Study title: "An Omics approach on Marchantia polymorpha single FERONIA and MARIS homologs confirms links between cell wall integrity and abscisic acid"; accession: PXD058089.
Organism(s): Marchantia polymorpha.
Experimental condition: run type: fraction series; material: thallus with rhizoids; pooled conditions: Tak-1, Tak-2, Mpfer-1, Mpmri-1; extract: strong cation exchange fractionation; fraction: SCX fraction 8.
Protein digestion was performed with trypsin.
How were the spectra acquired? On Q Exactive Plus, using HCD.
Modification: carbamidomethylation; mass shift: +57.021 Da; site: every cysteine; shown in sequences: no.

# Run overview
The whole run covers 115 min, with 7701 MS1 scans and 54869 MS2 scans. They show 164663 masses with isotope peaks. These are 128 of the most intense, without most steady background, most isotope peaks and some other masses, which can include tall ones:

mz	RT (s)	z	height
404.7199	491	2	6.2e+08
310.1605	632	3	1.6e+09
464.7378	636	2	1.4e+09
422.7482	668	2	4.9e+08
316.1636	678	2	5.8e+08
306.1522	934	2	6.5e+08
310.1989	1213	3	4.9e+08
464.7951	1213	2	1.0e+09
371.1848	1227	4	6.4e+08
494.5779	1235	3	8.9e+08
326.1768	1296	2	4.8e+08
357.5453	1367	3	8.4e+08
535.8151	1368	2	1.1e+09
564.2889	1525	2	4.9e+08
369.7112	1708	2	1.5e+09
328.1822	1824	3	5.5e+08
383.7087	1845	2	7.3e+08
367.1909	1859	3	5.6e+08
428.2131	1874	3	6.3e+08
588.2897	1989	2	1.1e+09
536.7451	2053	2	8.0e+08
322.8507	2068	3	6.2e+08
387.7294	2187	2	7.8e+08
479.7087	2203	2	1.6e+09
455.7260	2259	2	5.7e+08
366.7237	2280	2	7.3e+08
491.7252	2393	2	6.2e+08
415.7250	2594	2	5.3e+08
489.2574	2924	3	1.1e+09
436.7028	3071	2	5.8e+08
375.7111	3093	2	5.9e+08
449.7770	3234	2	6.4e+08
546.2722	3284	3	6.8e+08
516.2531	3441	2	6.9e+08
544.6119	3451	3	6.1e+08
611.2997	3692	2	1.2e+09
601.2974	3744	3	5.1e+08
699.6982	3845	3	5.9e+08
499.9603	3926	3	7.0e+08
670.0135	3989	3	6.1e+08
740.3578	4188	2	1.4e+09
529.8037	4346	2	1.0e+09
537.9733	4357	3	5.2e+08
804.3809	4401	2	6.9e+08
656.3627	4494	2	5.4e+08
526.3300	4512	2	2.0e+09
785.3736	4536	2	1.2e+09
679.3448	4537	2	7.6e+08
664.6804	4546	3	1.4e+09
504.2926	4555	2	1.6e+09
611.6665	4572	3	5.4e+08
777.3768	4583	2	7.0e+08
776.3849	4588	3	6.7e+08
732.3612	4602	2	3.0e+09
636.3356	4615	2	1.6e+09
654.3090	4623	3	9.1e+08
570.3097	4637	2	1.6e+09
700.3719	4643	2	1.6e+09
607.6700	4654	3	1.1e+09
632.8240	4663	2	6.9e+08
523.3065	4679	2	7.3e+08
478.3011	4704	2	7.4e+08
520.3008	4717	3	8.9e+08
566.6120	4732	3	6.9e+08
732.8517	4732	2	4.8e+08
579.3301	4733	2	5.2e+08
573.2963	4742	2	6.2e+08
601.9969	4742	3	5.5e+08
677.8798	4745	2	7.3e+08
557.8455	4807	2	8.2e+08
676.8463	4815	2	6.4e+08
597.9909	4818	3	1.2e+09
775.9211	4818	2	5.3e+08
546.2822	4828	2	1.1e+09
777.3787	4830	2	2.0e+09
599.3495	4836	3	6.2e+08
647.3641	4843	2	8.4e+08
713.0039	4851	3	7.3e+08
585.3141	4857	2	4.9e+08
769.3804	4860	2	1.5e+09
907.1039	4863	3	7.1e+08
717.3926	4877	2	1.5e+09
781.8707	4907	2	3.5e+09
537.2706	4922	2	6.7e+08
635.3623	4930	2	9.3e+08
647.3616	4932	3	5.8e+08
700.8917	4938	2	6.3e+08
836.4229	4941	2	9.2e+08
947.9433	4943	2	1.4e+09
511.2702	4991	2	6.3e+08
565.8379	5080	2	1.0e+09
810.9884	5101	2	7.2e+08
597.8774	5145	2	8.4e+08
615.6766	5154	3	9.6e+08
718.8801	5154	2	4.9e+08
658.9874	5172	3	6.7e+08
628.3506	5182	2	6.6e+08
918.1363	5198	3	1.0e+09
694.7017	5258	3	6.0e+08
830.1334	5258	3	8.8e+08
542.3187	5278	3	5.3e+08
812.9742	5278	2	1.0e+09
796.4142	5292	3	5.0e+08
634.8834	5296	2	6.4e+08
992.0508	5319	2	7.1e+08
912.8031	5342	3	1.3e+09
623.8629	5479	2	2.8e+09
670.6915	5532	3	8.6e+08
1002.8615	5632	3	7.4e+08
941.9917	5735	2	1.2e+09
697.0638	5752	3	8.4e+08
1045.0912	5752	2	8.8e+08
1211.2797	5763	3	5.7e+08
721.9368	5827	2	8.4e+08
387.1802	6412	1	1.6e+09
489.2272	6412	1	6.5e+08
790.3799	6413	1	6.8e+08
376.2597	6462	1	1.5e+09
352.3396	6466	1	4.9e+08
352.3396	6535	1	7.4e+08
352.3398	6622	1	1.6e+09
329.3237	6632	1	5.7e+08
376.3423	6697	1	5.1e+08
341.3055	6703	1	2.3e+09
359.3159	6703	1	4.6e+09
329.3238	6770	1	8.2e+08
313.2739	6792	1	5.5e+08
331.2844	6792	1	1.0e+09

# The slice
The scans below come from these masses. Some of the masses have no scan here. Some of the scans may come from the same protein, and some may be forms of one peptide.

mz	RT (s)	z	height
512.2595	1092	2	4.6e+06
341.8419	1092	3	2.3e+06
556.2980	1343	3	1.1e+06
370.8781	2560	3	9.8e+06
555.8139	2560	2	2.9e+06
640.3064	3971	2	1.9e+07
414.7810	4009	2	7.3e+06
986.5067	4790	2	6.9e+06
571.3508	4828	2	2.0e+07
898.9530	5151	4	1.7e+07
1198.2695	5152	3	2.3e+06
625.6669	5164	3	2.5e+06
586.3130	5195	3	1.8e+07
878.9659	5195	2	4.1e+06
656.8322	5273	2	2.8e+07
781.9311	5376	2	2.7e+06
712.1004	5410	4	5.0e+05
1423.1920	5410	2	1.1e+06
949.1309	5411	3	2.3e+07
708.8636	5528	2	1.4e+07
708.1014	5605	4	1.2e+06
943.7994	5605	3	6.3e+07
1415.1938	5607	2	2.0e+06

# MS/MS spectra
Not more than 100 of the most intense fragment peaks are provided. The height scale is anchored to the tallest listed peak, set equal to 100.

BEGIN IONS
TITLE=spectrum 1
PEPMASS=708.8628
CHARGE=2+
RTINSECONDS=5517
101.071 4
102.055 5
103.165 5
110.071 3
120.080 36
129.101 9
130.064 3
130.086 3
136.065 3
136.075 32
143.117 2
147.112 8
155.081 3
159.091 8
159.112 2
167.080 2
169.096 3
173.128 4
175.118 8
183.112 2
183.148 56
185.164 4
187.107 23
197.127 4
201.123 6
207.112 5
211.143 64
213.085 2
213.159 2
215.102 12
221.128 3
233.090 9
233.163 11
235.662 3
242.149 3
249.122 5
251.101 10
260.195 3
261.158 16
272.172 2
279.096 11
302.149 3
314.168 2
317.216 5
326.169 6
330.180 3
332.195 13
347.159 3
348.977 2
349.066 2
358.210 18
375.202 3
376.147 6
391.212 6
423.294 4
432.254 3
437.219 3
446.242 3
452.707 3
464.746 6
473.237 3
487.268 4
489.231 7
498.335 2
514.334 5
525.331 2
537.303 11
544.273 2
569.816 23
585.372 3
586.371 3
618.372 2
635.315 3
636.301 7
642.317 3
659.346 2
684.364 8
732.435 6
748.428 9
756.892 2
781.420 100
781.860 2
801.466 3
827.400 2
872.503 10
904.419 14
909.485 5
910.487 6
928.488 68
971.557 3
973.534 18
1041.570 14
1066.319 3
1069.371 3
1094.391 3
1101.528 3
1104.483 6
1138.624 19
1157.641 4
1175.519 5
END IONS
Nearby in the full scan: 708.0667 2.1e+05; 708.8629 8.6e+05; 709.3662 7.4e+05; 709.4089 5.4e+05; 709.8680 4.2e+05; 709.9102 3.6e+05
Best match: YDPLFPFGYGLK 0.99
Protein: beta-glucosidase (Mp_1g11940, A0AAF6AP68)
Identified fragments: 120.080 imm(F); 129.101 y1-H2O; 130.086 y1-NH3; 136.075 imm(Y); 147.112 y1; 183.148 PL-CO internal; 211.143 PL internal; 213.085 DP internal; 233.163 LF-CO internal; 251.101 a2; 260.195 y2; 261.158 LF internal; 279.096 b2; 302.149 PFG internal; 317.216 y3; 326.169 DPL internal; 358.210 PLF internal; 376.147 b3; 391.212 y7++; 464.746 y8++; 473.237 DPLF internal; 489.231 b4; 537.303 y5; 569.816 y10++; 635.315 PFGYGL internal; 636.301 b5; 684.364 y6; 781.420 y7; 928.488 y8; 1041.570 y9; 1138.624 y10

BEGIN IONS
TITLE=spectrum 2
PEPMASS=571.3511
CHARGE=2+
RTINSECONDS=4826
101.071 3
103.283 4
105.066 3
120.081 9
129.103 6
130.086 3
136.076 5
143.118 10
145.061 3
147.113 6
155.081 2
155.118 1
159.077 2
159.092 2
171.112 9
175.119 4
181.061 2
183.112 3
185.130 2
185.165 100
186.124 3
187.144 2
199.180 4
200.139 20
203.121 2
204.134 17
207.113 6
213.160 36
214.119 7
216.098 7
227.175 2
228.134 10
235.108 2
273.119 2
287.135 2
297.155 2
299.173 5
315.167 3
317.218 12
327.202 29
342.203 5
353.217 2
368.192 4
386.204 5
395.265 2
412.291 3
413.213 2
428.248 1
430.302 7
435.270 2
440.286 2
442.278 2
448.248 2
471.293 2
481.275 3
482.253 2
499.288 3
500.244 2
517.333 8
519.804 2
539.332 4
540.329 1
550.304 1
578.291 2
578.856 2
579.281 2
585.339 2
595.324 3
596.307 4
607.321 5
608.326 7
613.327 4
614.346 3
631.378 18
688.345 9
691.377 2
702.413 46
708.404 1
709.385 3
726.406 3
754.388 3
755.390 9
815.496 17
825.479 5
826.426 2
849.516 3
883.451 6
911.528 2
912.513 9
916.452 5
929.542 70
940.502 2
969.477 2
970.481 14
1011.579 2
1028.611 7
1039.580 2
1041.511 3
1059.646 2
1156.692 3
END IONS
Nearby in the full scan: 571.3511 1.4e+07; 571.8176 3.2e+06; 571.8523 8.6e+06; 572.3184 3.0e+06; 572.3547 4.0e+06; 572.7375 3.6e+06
Best match: LVNLANSLLGK 0.99
Protein: Patatin (AXG93_3943s1250, A0A176WD98)
Identified fragments: 129.103 y1-H2O; 130.086 y1-NH3; 143.118 LG-CO internal; 147.113 y1; 171.112 LG internal; 185.130 LA internal; 185.165 a2; 186.124 y2-H2O; 199.180 LL-CO internal; 200.139 NL-CO internal; 204.134 y2; 213.160 b2; 214.119 VN internal; 227.175 LL internal; 228.134 NL internal; 273.119 ANS internal; 297.155 NSL-H2O internal; 299.173 NLA internal; 315.167 NSL internal; 317.218 y3; 327.202 b3; 386.204 LANS internal; 412.291 y4-H2O; 413.213 NLAN internal; 428.248 NSLL internal; 430.302 y4; 440.286 b4; 517.333 y5; 614.346 y6-NH3; 631.378 y6; 702.413 y7; 815.496 y8; 825.479 b8; 911.528 y9-H2O; 912.513 y9-NH3; 929.542 y9; 1011.579 y10-NH3; 1028.611 y10

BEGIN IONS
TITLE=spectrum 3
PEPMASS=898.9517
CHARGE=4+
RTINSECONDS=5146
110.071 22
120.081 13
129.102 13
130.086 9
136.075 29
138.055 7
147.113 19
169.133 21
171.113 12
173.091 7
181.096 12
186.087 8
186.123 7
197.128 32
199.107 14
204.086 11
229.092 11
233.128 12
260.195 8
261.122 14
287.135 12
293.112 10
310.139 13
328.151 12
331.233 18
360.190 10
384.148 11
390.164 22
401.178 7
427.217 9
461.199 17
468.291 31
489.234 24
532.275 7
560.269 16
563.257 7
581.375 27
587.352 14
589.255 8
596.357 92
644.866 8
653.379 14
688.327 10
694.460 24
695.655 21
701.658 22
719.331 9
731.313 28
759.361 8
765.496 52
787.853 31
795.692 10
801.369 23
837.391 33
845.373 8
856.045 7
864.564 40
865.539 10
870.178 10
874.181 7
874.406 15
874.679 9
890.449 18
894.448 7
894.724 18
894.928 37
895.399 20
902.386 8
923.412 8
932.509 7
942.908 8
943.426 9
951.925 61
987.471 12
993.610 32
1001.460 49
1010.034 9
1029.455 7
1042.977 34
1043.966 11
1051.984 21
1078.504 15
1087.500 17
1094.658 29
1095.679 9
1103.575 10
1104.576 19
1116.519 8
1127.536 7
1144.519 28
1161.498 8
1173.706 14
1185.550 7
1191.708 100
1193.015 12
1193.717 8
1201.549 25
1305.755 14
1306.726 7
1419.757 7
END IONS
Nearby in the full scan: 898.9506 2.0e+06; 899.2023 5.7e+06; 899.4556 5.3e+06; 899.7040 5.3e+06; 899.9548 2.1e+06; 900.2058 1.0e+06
Best match: VPYEAGAADSAEYHLVDGGVTANNPTEVAILHAIK 0.85; alternatively PVYEAGAADSAEYHLVDGGVTANNPTEVAILHAIK 0.10
Protein: Patatin (AXG93_3943s1250, A0A176WD98)
Identified fragments (best match): 110.071 imm(H); 129.102 y1-H2O; 130.086 y1-NH3; 136.075 imm(Y); 147.113 y1; 169.133 a2; 171.113 VA internal; 173.091 TA internal; 181.096 PT-H2O internal; 186.087 AN internal; 197.128 b2; 199.107 PT internal; 229.092 NN internal; 233.128 PY-CO internal; 260.195 y2; 261.122 PY internal; 287.135 TAN internal; 293.112 YE internal; 310.139 PTE-H2O internal; 328.151 PTE internal; 331.233 y3; 360.190 b3; 390.164 PYE internal; 401.178 TANN internal; 427.217 PTEV internal; 461.199 PYEA internal; 468.291 y4; 489.234 b4; 532.275 a5; 560.269 b5; 581.375 y5; 587.352 y11-H2O++; 589.255 PYEAGA internal; 596.357 y11++; 644.866 y12-NH3++; 653.379 y12++; 688.327 b7; 694.460 y6; 731.313 b14++; 759.361 b8; 765.496 y7; 787.853 b15++; 837.391 b16++; 864.564 y8; 874.181 y34++++; 894.448 prec-H2O++++; 923.412 b18++; 942.908 b19-H2O++; 943.426 b10-H2O; 951.925 b19++; 993.610 y9; 1001.460 b20++; 1010.034 y20++; 1042.977 b21-H2O++; 1051.984 b21++; 1078.504 b22-H2O++; 1087.500 b22++; 1094.658 y10; 1144.519 b23++; 1161.498 b12; 1173.706 y11-H2O; 1191.708 y11; 1193.015 b24-NH3++; 1201.549 b24++; 1305.755 y12

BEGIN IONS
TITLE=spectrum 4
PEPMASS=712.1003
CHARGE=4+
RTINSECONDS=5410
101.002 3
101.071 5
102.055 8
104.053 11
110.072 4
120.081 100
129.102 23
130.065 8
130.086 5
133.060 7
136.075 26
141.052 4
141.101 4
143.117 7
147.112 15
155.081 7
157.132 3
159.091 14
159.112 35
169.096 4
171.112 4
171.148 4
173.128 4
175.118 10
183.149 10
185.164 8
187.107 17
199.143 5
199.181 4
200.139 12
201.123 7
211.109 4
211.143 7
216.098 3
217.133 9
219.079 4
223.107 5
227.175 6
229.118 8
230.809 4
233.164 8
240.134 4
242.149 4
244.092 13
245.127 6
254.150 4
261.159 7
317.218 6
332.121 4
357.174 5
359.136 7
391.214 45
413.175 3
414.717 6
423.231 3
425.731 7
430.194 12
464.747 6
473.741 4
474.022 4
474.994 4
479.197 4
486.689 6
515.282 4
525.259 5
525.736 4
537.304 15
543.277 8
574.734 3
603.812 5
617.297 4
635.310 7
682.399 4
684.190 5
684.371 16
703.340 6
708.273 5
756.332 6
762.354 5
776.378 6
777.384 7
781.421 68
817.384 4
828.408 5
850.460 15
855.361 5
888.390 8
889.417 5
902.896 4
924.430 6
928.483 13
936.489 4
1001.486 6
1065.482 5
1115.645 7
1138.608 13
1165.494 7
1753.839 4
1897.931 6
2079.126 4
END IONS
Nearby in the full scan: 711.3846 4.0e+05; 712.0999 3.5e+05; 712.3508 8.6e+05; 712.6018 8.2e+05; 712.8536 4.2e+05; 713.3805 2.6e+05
Against scan 1, the neutral mass is about 1428.66 Da heavier. The peaks in common include that scan's y1, y3, y5, y6, y7, y7++, y8 and y8++.
Best match: SVDQLPM(+15.99)NVGDEKYDPLFPFGYGLK 0.90
Protein: beta-glucosidase (Mp_1g11940, A0AAF6AP68)
Identified fragments: 101.071 imm(Q); 102.055 imm(E); 104.053 imm(M); 120.081 imm(F); 129.102 y1-H2O; 130.086 y1-NH3; 136.075 imm(Y); 143.117 GL-CO internal; 147.112 y1; 159.112 y3++; 169.096 b2-H2O; 171.112 GL internal; 183.149 LP-CO internal; 187.107 b2; 211.143 LP internal; 216.098 DQ-CO internal; 217.133 FP-CO internal; 233.164 LF-CO internal; 242.149 QL internal; 244.092 DQ internal; 245.127 FP internal; 261.159 LF internal; 317.218 y3; 357.174 DQL internal; 359.136 PM(+15.99)N internal; 391.214 y7++; 430.194 b4; 464.747 y8++; 515.282 a5; 525.259 b5-H2O; 537.304 y5; 543.277 b5; 684.371 y6; 781.421 y7; 902.896 b16++; 928.483 y8

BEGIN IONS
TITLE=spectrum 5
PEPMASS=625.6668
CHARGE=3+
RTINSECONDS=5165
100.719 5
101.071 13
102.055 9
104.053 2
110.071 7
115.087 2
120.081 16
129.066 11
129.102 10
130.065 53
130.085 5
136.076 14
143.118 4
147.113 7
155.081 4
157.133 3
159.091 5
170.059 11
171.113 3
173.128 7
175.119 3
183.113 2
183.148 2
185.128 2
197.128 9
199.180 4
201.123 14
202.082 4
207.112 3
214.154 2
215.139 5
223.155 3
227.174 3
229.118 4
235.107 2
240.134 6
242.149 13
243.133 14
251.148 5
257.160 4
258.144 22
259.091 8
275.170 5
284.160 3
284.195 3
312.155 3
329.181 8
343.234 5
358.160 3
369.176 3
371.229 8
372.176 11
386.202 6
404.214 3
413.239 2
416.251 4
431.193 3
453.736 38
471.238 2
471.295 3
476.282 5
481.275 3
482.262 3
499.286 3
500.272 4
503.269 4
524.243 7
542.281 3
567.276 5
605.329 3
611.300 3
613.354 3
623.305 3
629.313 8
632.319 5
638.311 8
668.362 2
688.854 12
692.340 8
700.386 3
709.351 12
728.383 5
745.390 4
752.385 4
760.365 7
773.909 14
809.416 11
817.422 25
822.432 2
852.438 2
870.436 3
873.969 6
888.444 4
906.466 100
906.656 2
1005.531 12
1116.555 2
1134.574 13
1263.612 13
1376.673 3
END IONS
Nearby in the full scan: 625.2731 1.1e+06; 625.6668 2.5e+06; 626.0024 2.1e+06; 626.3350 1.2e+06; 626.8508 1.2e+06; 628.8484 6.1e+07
Best match: GALSGLLEEVPGFESNKK 0.99
Protein: Patatin (AXG93_3943s1250, A0A176WD98)
Identified fragments: 101.071 a2; 102.055 imm(E); 120.081 imm(F); 129.066 b2; 129.102 y1-H2O; 130.085 y1-NH3; 143.118 GL-CO internal; 147.113 y1; 155.081 PG internal; 157.133 AL-CO internal; 171.113 GL internal; 173.128 LS-CO internal; 183.113 LS-H2O internal; 185.128 AL internal; 197.128 VP internal; 199.180 LL-CO internal; 201.123 LS internal; 202.082 SN internal; 214.154 a3; 215.139 LE-CO internal; 227.174 LL internal; 229.118 EV internal; 240.134 LSG-H2O internal; 242.149 b3; 243.133 LE internal; 258.144 LSG internal; 259.091 EE internal; 284.195 GLL internal; 329.181 b4; 358.160 EEV internal; 371.229 LSGL internal; 372.176 LEE internal; 386.202 b5; 413.239 GLLE internal; 431.193 PGFE internal; 453.736 y8++; 471.295 a6; 476.282 y4; 481.275 b6-H2O; 499.286 b6; 503.269 y9++; 605.329 y5; 623.305 y11-H2O++; 632.319 y11++; 688.854 y12++; 745.390 y13++; 752.385 y6; 773.909 y14++; 809.416 y7; 817.422 y15++; 852.438 b9-H2O; 873.969 y16++; 906.466 y8; 1005.531 y9; 1116.555 y10-H2O; 1134.574 y10; 1263.612 y11

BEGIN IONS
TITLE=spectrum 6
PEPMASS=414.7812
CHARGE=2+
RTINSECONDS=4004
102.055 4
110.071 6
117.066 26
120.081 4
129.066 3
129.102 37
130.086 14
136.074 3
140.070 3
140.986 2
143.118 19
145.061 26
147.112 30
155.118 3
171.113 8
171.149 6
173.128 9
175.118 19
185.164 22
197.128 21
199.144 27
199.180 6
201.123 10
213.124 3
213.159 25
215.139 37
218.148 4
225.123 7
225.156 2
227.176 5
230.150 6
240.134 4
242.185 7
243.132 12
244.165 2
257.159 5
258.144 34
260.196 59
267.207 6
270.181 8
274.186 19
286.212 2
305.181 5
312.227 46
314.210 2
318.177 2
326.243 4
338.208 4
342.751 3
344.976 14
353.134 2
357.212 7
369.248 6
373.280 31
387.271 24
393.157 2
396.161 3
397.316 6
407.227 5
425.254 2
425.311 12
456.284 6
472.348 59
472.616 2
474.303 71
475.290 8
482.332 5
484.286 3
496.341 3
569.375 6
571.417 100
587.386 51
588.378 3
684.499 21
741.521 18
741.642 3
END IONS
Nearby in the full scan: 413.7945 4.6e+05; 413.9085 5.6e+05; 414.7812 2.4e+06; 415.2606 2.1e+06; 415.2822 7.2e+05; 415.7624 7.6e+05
Best match: SGIVVILK 0.99
Protein: glucose-1-phosphate adenylyltransferase (AXG93_4080s1120, A0A176VWH1)
Identified fragments: 117.066 a2; 129.102 y1-H2O; 130.086 y1-NH3; 143.118 GI-CO internal; 145.061 b2; 147.112 y1; 171.113 GI internal; 171.149 VV-CO internal; 185.164 IV-CO internal; 199.144 VV internal; 199.180 IL-CO internal; 213.159 IV internal; 227.176 IL internal; 230.150 a3; 240.134 b3-H2O; 242.185 y2-H2O; 258.144 b3; 260.196 y2; 270.181 GIV internal; 286.212 y5++; 312.227 IVV internal; 326.243 VIL internal; 342.751 y6++; 357.212 b4; 369.248 GIVV internal; 373.280 y3; 425.311 IVVI internal; 456.284 b5; 472.348 y4; 571.417 y5; 684.499 y6; 741.521 y7

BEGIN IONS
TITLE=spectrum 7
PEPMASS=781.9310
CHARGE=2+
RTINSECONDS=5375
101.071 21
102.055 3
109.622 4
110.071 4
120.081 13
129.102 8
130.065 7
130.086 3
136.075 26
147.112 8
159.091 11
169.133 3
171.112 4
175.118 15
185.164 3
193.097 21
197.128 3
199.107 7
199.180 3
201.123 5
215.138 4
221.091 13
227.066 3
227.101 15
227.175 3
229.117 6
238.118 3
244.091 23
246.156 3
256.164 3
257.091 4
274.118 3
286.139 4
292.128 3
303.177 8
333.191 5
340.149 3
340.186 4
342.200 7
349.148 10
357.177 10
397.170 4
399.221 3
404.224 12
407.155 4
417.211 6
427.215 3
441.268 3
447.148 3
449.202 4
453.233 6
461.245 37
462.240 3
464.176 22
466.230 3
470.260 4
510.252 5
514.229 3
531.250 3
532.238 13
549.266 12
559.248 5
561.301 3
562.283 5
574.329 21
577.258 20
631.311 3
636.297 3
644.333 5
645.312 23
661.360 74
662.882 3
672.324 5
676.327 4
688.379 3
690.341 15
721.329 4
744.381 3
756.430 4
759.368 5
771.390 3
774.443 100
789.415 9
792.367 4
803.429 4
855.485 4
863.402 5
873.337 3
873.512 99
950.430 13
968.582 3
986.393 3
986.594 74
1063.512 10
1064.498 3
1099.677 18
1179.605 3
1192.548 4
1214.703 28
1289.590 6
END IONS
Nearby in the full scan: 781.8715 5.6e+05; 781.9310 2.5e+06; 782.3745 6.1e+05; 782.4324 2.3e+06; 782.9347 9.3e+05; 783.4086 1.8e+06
Best match: GYQDLLVLSLGTGAR 0.99
Protein: Patatin (AXG93_3943s1250, A0A176WD98)
Identified fragments: 101.071 imm(Q); 136.075 imm(Y); 171.112 LG internal; 175.118 y1; 193.097 a2; 199.180 LL-CO internal; 201.123 LS internal; 221.091 b2; 227.175 LL internal; 229.117 DL internal; 244.091 QD internal; 246.156 y2; 292.128 YQ internal; 303.177 y3; 342.200 DLL internal; 349.148 b3; 357.177 QDL internal; 404.224 y4; 407.155 YQD internal; 441.268 DLLV internal; 447.148 b4-NH3; 461.245 y5; 464.176 b4; 470.260 QDLL internal; 549.266 a5; 559.248 b5-H2O; 574.329 y6; 577.258 b5; 644.333 y7-NH3; 661.360 y7; 662.882 y13-H2O++; 690.341 b6; 756.430 y8-H2O; 774.443 y8; 789.415 b7; 873.512 y9; 968.582 y10-H2O; 986.594 y10; 1099.677 y11; 1214.703 y12

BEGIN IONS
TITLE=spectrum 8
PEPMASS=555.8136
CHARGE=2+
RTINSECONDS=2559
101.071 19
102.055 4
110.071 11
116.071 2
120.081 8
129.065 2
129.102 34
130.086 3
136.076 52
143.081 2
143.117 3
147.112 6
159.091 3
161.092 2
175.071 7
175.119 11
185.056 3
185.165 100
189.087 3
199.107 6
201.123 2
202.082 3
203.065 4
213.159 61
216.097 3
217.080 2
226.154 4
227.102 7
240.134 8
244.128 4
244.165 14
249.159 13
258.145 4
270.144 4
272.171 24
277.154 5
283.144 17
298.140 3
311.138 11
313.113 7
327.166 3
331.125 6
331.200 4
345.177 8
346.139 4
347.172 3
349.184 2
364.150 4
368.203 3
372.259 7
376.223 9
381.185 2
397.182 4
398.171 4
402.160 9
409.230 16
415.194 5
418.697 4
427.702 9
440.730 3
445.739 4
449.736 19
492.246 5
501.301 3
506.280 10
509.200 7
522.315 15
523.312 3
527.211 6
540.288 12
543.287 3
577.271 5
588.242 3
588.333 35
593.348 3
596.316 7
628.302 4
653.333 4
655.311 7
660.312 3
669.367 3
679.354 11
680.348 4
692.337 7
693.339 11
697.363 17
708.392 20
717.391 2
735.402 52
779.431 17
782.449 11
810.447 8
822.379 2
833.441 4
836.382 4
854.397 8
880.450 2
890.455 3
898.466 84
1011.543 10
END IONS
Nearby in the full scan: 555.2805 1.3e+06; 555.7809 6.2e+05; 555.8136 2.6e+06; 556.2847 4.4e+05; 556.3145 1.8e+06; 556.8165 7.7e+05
Best match: VLYFSEKPK 0.99
Protein: glucose-1-phosphate adenylyltransferase (AXG93_4080s1120, A0A176VWH1)
Identified fragments: 102.055 imm(E); 120.081 imm(F); 129.102 y1-H2O; 130.086 y1-NH3; 136.076 imm(Y); 147.112 y1; 185.165 a2; 189.087 SE-CO internal; 213.159 b2; 217.080 SE internal; 226.154 y2-H2O; 240.134 EK-H2O internal; 244.165 y2; 249.159 LY-CO internal; 258.145 EK internal; 277.154 LY internal; 283.144 YF-CO internal; 311.138 YF internal; 327.166 SEK-H2O internal; 345.177 SEK internal; 346.139 FSE-H2O internal; 364.150 FSE internal; 368.203 y6++; 372.259 y3; 376.223 b3; 398.171 YFS internal; 440.730 y7-H2O++; 449.736 y7++; 492.246 FSEK internal; 501.301 y4; 506.280 y8++; 527.211 YFSE internal; 588.333 y5; 717.391 y6-H2O; 735.402 y6; 880.450 y7-H2O; 898.466 y7; 1011.543 y8

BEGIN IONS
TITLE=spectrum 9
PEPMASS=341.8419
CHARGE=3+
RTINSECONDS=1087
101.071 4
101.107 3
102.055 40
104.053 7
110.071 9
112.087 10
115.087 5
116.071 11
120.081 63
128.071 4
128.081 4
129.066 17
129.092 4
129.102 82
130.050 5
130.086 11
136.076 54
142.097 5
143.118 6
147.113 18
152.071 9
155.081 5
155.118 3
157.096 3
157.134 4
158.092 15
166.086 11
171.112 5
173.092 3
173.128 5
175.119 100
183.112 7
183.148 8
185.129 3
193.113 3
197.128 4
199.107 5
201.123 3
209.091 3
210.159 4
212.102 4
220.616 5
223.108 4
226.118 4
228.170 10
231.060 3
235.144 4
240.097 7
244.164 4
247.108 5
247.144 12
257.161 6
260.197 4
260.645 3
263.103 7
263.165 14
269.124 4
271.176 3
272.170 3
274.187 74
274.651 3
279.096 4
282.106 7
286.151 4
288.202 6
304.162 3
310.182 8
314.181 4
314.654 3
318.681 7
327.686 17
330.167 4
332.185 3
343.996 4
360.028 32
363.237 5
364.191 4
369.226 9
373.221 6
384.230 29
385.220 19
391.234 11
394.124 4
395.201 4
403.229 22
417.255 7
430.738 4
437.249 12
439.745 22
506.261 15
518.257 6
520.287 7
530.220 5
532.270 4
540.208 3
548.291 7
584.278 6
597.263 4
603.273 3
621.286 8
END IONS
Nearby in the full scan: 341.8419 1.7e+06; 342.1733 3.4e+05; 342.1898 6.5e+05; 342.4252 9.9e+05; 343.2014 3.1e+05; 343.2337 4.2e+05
Best match: SIASFDEVR 0.95
Protein: Uncharacterized protein (AXG93_625s1050, A0A176VFD9)
Identified fragments: 102.055 imm(E); 112.087 imm(R-NH3); 120.081 imm(F); 158.092 y1-NH3; 173.128 a2; 175.119 y1; 183.112 b2-H2O; 193.113 y3-H2O++; 201.123 b2; 244.164 a3; 257.161 y2-NH3; 274.187 y2; 385.220 y3-H2O; 403.229 y3; 506.261 b5; 518.257 y4; 603.273 b6-H2O; 621.286 b6

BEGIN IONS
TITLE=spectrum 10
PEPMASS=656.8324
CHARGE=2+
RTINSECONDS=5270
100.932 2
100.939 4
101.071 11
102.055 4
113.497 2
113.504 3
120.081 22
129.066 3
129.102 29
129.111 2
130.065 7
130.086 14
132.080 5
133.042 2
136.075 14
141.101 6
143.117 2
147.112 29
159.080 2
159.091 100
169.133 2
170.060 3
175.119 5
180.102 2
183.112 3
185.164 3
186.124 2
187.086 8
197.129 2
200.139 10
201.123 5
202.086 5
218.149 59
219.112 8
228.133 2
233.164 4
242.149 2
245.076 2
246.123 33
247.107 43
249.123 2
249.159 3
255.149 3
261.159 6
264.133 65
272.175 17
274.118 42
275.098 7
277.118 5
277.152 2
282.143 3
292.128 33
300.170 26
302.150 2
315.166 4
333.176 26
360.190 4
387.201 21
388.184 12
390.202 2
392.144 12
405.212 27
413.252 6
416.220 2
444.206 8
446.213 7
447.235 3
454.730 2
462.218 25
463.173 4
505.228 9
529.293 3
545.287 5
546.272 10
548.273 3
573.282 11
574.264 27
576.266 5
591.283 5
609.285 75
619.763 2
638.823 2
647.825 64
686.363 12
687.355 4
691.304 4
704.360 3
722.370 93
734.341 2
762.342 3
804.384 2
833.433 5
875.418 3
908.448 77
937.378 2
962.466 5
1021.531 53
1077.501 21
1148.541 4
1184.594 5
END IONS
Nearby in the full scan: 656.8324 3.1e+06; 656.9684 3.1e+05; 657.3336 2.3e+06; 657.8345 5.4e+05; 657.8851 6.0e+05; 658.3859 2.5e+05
Best match: QYLWLFEDAK 0.99
Protein: glucose-1-phosphate adenylyltransferase (AXG93_4080s1120, A0A176VWH1)
Identified fragments: 101.071 a1; 102.055 imm(E); 120.081 imm(F); 129.102 y1-H2O; 130.086 y1-NH3; 136.075 imm(Y); 147.112 y1; 159.091 imm(W); 200.139 y2-H2O; 201.123 y2-NH3; 218.149 y2; 233.164 LF-CO internal; 245.076 ED internal; 249.123 FE-CO internal; 249.159 YL-CO internal; 261.159 LF internal; 264.133 a2; 272.175 LW-CO internal; 274.118 b2-H2O; 275.098 b2-NH3; 277.118 FE internal; 277.152 YL internal; 292.128 b2; 300.170 LW internal; 315.166 y3-H2O; 333.176 y3; 387.201 b3-H2O; 388.184 b3-NH3; 390.202 LFE internal; 392.144 FED internal; 405.212 b3; 413.252 LWL internal; 444.206 y4-H2O; 446.213 y7-NH3++; 447.235 WLF internal; 454.730 y7++; 462.218 y4; 505.228 LFED internal; 573.282 b4-H2O; 574.264 b4-NH3; 609.285 y5; 647.825 prec-H2O++; 686.363 b5-H2O; 704.360 y6-H2O; 722.370 y6; 833.433 b6-H2O; 908.448 y7; 962.466 b7-H2O; 1021.531 y8; 1077.501 b8-H2O; 1148.541 b9-H2O; 1184.594 y9

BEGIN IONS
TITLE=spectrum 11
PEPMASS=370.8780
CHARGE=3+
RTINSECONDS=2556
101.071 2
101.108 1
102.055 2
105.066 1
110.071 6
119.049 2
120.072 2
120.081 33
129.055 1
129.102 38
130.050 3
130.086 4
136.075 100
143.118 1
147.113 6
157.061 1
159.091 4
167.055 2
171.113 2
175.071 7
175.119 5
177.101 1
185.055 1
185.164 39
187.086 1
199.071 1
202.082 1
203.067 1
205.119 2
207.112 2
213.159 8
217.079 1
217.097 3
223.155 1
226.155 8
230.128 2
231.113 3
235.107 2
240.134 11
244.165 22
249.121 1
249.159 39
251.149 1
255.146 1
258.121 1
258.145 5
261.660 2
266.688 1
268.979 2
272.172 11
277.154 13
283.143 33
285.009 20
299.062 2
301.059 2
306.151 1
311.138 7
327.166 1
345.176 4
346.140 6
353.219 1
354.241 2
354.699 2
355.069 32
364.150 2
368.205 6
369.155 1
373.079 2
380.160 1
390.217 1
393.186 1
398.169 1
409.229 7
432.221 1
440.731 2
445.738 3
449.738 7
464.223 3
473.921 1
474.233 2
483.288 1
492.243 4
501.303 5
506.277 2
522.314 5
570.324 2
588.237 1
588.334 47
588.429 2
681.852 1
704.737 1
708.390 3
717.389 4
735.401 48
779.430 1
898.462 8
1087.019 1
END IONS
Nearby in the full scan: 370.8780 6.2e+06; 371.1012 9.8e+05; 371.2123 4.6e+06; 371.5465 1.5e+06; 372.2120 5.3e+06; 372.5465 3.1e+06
The same neutral mass as scan 8, at another charge and at about the same time. The peaks in common include that scan's y2, y4, y5, y6, y6++, y7, y7++ and y8++.
Best match: VLYFSEKPK 0.99
Protein: glucose-1-phosphate adenylyltransferase (AXG93_4080s1120, A0A176VWH1)
Identified fragments: 101.108 imm(K); 102.055 imm(E); 120.081 imm(F); 129.102 y1-H2O; 130.086 y1-NH3; 136.075 imm(Y); 147.113 y1; 185.164 a2; 207.112 FS-CO internal; 213.159 b2; 217.097 FS-H2O internal; 226.155 y2-H2O; 235.107 FS internal; 240.134 EK-H2O internal; 244.165 y2; 249.159 LY-CO internal; 258.145 EK internal; 277.154 LY internal; 283.143 YF-CO internal; 311.138 YF internal; 327.166 SEK-H2O internal; 345.176 SEK internal; 346.140 FSE-H2O internal; 364.150 FSE internal; 368.205 y6++; 380.160 YFS-H2O internal; 398.169 YFS internal; 440.731 y7-H2O++; 449.738 y7++; 483.288 y4-H2O; 492.243 FSEK internal; 501.303 y4; 506.277 y8++; 570.324 y5-H2O; 588.334 y5; 717.389 y6-H2O; 735.401 y6; 898.462 y7

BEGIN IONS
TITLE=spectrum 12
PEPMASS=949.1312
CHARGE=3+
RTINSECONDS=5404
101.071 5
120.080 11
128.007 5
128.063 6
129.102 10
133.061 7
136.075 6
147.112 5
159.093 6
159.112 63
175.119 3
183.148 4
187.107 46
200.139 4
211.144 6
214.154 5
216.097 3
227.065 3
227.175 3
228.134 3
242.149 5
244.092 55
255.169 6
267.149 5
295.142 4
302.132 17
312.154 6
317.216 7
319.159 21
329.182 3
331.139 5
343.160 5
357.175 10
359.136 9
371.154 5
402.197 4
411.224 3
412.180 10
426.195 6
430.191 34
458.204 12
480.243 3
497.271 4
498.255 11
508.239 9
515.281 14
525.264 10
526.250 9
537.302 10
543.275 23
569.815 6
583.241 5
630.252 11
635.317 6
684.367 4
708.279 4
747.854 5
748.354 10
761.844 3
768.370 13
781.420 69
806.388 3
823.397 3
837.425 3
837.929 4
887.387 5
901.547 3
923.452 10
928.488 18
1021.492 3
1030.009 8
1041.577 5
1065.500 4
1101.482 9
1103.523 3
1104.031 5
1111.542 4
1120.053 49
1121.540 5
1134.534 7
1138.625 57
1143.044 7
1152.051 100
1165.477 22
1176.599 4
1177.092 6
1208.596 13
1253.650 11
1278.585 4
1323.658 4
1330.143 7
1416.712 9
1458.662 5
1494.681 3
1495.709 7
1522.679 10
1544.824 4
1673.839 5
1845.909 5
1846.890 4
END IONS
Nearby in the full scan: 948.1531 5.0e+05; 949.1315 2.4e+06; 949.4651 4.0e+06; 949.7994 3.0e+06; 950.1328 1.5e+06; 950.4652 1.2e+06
Same neutral mass as scan 4, in a different charge state and at about the same time. The peaks in common include scan 4's b5, y1, y3, y3++, y5, y6, y7 and y8.
Best match: SVDQLPM(+15.99)NVGDEKYDPLFPFGYGLK 0.99
Protein: beta-glucosidase (Mp_1g11940, A0AAF6AP68)
Identified fragments: 101.071 imm(Q); 120.080 imm(F); 129.102 y1-H2O; 136.075 imm(Y); 147.112 y1; 159.112 y3++; 183.148 LP-CO internal; 187.107 b2; 211.144 LP internal; 214.154 QL-CO internal; 216.097 DQ-CO internal; 242.149 QL internal; 244.092 DQ internal; 302.132 b3; 317.216 y3; 343.160 VDQ internal; 357.175 DQL internal; 359.136 PM(+15.99)N internal; 402.197 a4; 412.180 b4-H2O; 430.191 b4; 458.204 PM(+15.99)NV internal; 515.281 a5; 525.264 b5-H2O; 526.250 b5-NH3; 537.302 y5; 543.275 b5; 569.815 y10++; 630.252 PM(+15.99)NVGD internal; 635.317 PFGYGL internal; 684.367 y6; 781.420 y7; 837.425 y14++; 837.929 y14++ isotope; 923.452 y16++; 928.488 y8; 1021.492 y18-NH3++; 1030.009 y18++; 1041.577 y9; 1103.523 y19++; 1104.031 y19++ isotope; 1120.053 y20-CH4SO++; 1138.625 y10; 1143.044 y20-H2O++; 1152.051 y20++; 1176.599 y21-CH4SO++; 1177.092 y21-CH4SO++ isotope; 1208.596 y21++; 1253.650 y11; 1330.143 y23++; 1416.712 y12; 1673.839 y14; 1845.909 y16

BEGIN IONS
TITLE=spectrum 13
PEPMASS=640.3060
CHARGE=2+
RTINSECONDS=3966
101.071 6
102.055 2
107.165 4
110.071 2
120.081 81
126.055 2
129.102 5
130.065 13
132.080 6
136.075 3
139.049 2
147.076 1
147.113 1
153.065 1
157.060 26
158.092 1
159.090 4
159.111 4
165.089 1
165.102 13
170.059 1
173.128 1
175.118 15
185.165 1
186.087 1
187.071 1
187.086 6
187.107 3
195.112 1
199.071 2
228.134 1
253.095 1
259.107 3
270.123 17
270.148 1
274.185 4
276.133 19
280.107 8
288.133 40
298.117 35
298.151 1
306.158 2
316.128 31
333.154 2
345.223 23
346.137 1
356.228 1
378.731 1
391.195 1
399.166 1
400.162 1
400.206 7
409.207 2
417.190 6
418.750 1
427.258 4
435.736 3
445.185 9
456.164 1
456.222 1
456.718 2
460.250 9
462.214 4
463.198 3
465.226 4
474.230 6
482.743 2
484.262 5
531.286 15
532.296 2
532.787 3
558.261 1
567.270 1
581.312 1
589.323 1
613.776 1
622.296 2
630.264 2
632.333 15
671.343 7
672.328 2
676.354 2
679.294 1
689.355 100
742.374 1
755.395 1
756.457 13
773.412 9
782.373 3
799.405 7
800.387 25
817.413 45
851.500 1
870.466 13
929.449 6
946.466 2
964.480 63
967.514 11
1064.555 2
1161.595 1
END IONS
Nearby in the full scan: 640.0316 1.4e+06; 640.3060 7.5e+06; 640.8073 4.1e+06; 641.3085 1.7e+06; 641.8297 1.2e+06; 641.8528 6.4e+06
Best match: EWFQGTADAVR 0.99
Protein: glucose-1-phosphate adenylyltransferase (AXG93_4080s1120, A0A176VWH1)
Identified fragments: 101.071 imm(Q); 102.055 a1; 120.081 imm(F); 158.092 y1-NH3; 159.090 imm(W); 175.118 y1; 186.087 QG internal; 187.071 AD internal; 274.185 y2; 276.133 FQ internal; 288.133 a2; 298.117 b2-H2O; 316.128 b2; 333.154 FQG internal; 345.223 y3; 400.206 y8-H2O++; 409.207 y8++; 445.185 b3-H2O; 460.250 y4; 462.214 WFQ internal; 463.198 b3; 474.230 y9-NH3++; 482.743 y9++; 531.286 y5; 567.270 y10-NH3++; 630.264 b5-H2O; 632.333 y6; 671.343 y7-H2O; 672.328 y7-NH3; 689.355 y7; 799.405 y8-H2O; 800.387 y8-NH3; 817.413 y8; 946.466 y9-H2O; 964.480 y9

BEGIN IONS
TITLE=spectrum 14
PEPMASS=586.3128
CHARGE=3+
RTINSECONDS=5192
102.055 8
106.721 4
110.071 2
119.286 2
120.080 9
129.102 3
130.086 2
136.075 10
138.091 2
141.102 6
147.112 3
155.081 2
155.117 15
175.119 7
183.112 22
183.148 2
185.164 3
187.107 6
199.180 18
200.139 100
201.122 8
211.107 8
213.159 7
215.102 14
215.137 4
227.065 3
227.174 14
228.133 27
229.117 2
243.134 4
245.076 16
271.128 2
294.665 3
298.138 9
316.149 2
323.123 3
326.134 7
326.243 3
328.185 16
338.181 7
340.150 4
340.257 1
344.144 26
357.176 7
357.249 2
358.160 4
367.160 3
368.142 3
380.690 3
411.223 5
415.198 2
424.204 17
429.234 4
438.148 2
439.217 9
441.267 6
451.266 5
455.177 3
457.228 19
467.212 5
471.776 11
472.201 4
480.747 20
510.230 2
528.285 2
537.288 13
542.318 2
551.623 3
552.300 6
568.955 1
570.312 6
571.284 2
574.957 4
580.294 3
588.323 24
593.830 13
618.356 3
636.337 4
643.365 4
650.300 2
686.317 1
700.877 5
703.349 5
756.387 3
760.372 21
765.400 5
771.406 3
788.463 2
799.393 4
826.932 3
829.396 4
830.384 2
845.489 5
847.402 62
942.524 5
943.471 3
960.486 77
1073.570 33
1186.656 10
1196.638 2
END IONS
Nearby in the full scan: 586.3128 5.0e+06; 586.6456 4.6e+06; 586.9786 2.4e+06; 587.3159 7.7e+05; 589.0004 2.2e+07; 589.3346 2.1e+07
Best match: NLEDVLILSGDHLYR 0.99
Protein: glucose-1-phosphate adenylyltransferase (AXG93_4080s1120, A0A176VWH1)
Identified fragments: 102.055 imm(E); 110.071 imm(H); 136.075 imm(Y); 175.119 y1; 183.112 LS-H2O internal; 185.164 VL-CO internal; 187.107 DV-CO internal; 199.180 LI-CO internal; 200.139 a2; 201.122 LS internal; 211.107 b2-NH3; 213.159 VL internal; 215.102 DV internal; 215.137 LE-CO internal; 227.065 ED-H2O internal; 227.174 LI internal; 228.133 b2; 243.134 LE internal; 245.076 ED internal; 294.665 y4++; 326.134 EDV-H2O internal; 326.243 VLI internal; 328.185 DVL internal; 338.181 y2; 340.150 b3-NH3; 340.257 LIL internal; 344.144 EDV internal; 357.176 b3; 358.160 LED internal; 380.690 y6++; 415.198 y7-H2O++; 424.204 y7++; 441.267 DVLI internal; 451.266 y3; 455.177 b4-NH3; 457.228 LEDV internal; 472.201 b4; 480.747 y8++; 528.285 y9-H2O++; 537.288 y9++; 570.312 y4-H2O; 588.323 y4; 593.830 y10++; 643.365 y11++; 686.317 y5-NH3; 700.877 y12++; 703.349 y5; 756.387 y13-H2O++; 760.372 y6; 765.400 y13++; 829.396 y7-H2O; 830.384 y7-NH3; 847.402 y7; 960.486 y8; 1073.570 y9; 1186.656 y10

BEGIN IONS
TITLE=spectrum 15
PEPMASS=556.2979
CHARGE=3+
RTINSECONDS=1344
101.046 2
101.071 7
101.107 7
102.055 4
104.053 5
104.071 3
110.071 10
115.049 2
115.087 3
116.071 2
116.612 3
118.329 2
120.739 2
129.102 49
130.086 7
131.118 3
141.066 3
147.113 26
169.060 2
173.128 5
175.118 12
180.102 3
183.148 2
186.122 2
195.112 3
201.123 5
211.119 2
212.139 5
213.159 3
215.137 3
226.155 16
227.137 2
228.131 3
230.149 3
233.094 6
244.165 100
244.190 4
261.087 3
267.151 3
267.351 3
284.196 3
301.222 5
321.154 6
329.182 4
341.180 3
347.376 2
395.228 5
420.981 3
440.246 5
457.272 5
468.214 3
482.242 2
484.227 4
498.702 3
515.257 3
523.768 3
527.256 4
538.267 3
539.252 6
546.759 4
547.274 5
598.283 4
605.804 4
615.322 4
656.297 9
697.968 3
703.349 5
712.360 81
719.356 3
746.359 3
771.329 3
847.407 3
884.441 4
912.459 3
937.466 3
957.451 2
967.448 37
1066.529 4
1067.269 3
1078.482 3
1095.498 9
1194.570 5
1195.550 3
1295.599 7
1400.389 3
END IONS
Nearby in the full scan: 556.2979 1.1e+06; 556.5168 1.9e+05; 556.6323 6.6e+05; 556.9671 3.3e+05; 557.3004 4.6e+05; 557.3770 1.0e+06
Best match: KTVQPVDESPRADPK 0.75
Protein: glucose-1-phosphate adenylyltransferase (AXG93_4080s1120, A0A176VWH1), if the peptide is right
Identified fragments: 101.071 imm(Q); 101.107 a1; 102.055 imm(E); 129.102 y1-H2O; 130.086 y1-NH3; 147.113 y1; 173.128 TV-CO internal; 180.102 y3++; 201.123 TV internal; 212.139 b2-H2O; 226.155 y2-H2O; 227.137 y2-NH3; 228.131 VQ internal; 230.149 b2; 244.165 y2; 301.222 a3; 329.182 TVQ internal; 341.180 y3-H2O; 440.246 b4-NH3; 457.272 b4; 605.804 y11++; 703.349 b13-H2O++; 712.360 b13++

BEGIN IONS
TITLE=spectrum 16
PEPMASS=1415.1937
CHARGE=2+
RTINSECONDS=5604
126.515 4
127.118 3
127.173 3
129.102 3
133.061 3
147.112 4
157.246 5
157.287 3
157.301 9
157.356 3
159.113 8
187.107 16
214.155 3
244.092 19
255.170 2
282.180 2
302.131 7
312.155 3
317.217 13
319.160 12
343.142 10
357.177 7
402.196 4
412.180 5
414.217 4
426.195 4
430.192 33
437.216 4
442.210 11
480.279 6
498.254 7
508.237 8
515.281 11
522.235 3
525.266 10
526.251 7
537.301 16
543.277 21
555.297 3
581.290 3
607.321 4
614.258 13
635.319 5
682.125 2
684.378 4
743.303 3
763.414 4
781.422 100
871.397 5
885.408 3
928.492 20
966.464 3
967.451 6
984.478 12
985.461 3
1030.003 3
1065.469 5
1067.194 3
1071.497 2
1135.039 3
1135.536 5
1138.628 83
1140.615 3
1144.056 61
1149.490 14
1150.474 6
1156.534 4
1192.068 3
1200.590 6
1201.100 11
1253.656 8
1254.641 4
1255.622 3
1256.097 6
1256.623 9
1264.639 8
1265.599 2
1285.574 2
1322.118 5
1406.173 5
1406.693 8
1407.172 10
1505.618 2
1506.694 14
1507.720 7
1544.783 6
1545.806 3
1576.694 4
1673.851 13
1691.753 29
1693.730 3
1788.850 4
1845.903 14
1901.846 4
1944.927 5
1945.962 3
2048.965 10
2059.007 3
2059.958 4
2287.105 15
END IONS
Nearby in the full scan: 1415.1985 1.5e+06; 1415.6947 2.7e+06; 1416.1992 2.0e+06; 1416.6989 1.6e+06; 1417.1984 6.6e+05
Compared with scan 12, this peptide measures about 16.00 Da lighter. The peaks in common include scan 12's y6, y7, y8, y10, y11, y14, y16 and y18++. Shifted by that mass, divided by the ion's charge: that scan's y20++ to 1144.056, y21++ to 1200.590.
Best match: SVDQLPMNVGDEKYDPLFPFGYGLK 0.99
Protein: beta-glucosidase (Mp_1g11940, A0AAF6AP68)
Identified fragments: 129.102 y1-H2O; 147.112 y1; 159.113 a2; 187.107 b2; 244.092 DQ internal; 302.131 b3; 317.217 y3; 343.142 PMN internal; 357.177 DQL internal; 402.196 a4; 412.180 b4-H2O; 430.192 b4; 442.210 PMNV internal; 480.279 y4; 515.281 a5; 522.235 PFGYG internal; 525.266 b5-H2O; 526.251 b5-NH3; 537.301 y5; 543.277 b5; 614.258 PMNVGD internal; 635.319 PFGYGL internal; 684.378 y6; 781.422 y7; 885.408 b8; 928.492 y8; 966.464 b9-H2O; 967.451 b9-NH3; 984.478 b9; 1030.003 y18++; 1135.039 y20-H2O++; 1135.536 y20-NH3++; 1138.628 y10; 1144.056 y20++; 1156.534 b11; 1192.068 y21-NH3++; 1200.590 y21++; 1201.100 y21++ isotope; 1253.656 y11; 1255.622 y22-H2O++; 1256.097 y22-NH3++; 1264.639 y22++; 1285.574 b12; 1406.173 prec-H2O++; 1406.693 prec-NH3++; 1673.851 y14; 1691.753 b15; 1845.903 y16; 2048.965 b18; 2059.007 y18; 2287.105 y20

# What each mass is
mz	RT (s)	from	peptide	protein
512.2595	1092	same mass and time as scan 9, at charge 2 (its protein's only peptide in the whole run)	SIASFDEVR	Uncharacterized protein (A0A176VFD9) (rests on one peptide)
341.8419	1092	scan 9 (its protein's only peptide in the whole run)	SIASFDEVR	Uncharacterized protein (A0A176VFD9) (rests on one peptide)
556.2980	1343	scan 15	KTVQPVDESPRADPK (uncertain)	glucose-1-phosphate adenylyltransferase (A0A176VWH1), if the peptide is right
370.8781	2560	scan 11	VLYFSEKPK	glucose-1-phosphate adenylyltransferase (A0A176VWH1)
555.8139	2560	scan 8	VLYFSEKPK	glucose-1-phosphate adenylyltransferase (A0A176VWH1)
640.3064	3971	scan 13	EWFQGTADAVR	glucose-1-phosphate adenylyltransferase (A0A176VWH1)
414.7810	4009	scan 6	SGIVVILK	glucose-1-phosphate adenylyltransferase (A0A176VWH1)
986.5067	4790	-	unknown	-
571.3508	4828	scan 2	LVNLANSLLGK	Patatin (A0A176WD98)
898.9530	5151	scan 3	VPYEAGAADSAEYHLVDGGVTANNPTEVAILHAIK	Patatin (A0A176WD98)
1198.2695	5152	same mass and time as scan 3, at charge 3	VPYEAGAADSAEYHLVDGGVTANNPTEVAILHAIK	Patatin (A0A176WD98)
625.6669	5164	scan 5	GALSGLLEEVPGFESNKK	Patatin (A0A176WD98)
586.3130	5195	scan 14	NLEDVLILSGDHLYR	glucose-1-phosphate adenylyltransferase (A0A176VWH1)
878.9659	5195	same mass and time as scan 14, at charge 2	NLEDVLILSGDHLYR	glucose-1-phosphate adenylyltransferase (A0A176VWH1)
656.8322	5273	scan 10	QYLWLFEDAK	glucose-1-phosphate adenylyltransferase (A0A176VWH1)
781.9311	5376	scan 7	GYQDLLVLSLGTGAR	Patatin (A0A176WD98)
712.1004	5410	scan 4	SVDQLPM(+15.99)NVGDEKYDPLFPFGYGLK	beta-glucosidase (A0AAF6AP68)
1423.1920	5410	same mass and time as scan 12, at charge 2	SVDQLPM(+15.99)NVGDEKYDPLFPFGYGLK	beta-glucosidase (A0AAF6AP68)
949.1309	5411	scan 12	SVDQLPM(+15.99)NVGDEKYDPLFPFGYGLK	beta-glucosidase (A0AAF6AP68)
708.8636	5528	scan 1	YDPLFPFGYGLK	beta-glucosidase (A0AAF6AP68)
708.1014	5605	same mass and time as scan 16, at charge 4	SVDQLPMNVGDEKYDPLFPFGYGLK	beta-glucosidase (A0AAF6AP68)
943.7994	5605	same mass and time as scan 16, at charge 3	SVDQLPMNVGDEKYDPLFPFGYGLK	beta-glucosidase (A0AAF6AP68)
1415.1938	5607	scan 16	SVDQLPMNVGDEKYDPLFPFGYGLK	beta-glucosidase (A0AAF6AP68)

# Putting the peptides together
- Scans 1, 4, 12 and 16: 2 peptides of beta-glucosidase (Mp_1g11940, A0AAF6AP68). These scans cover residues 592-616 of its 652 residues.
- Scans 2, 3, 5 and 7: 4 peptides of Patatin (AXG93_3943s1250, A0A176WD98). These scans cover residues 204-238, 256-270, 350-360 and 366-383 of its 400 residues.
- Scans 6, 8, 10, 11, 13 and 14: 5 peptides of glucose-1-phosphate adenylyltransferase (AXG93_4080s1120, A0A176VWH1). These scans cover residues 249-269, 272-286, 329-337 and 569-576 of its 586 residues. Scan 15 may belong here too.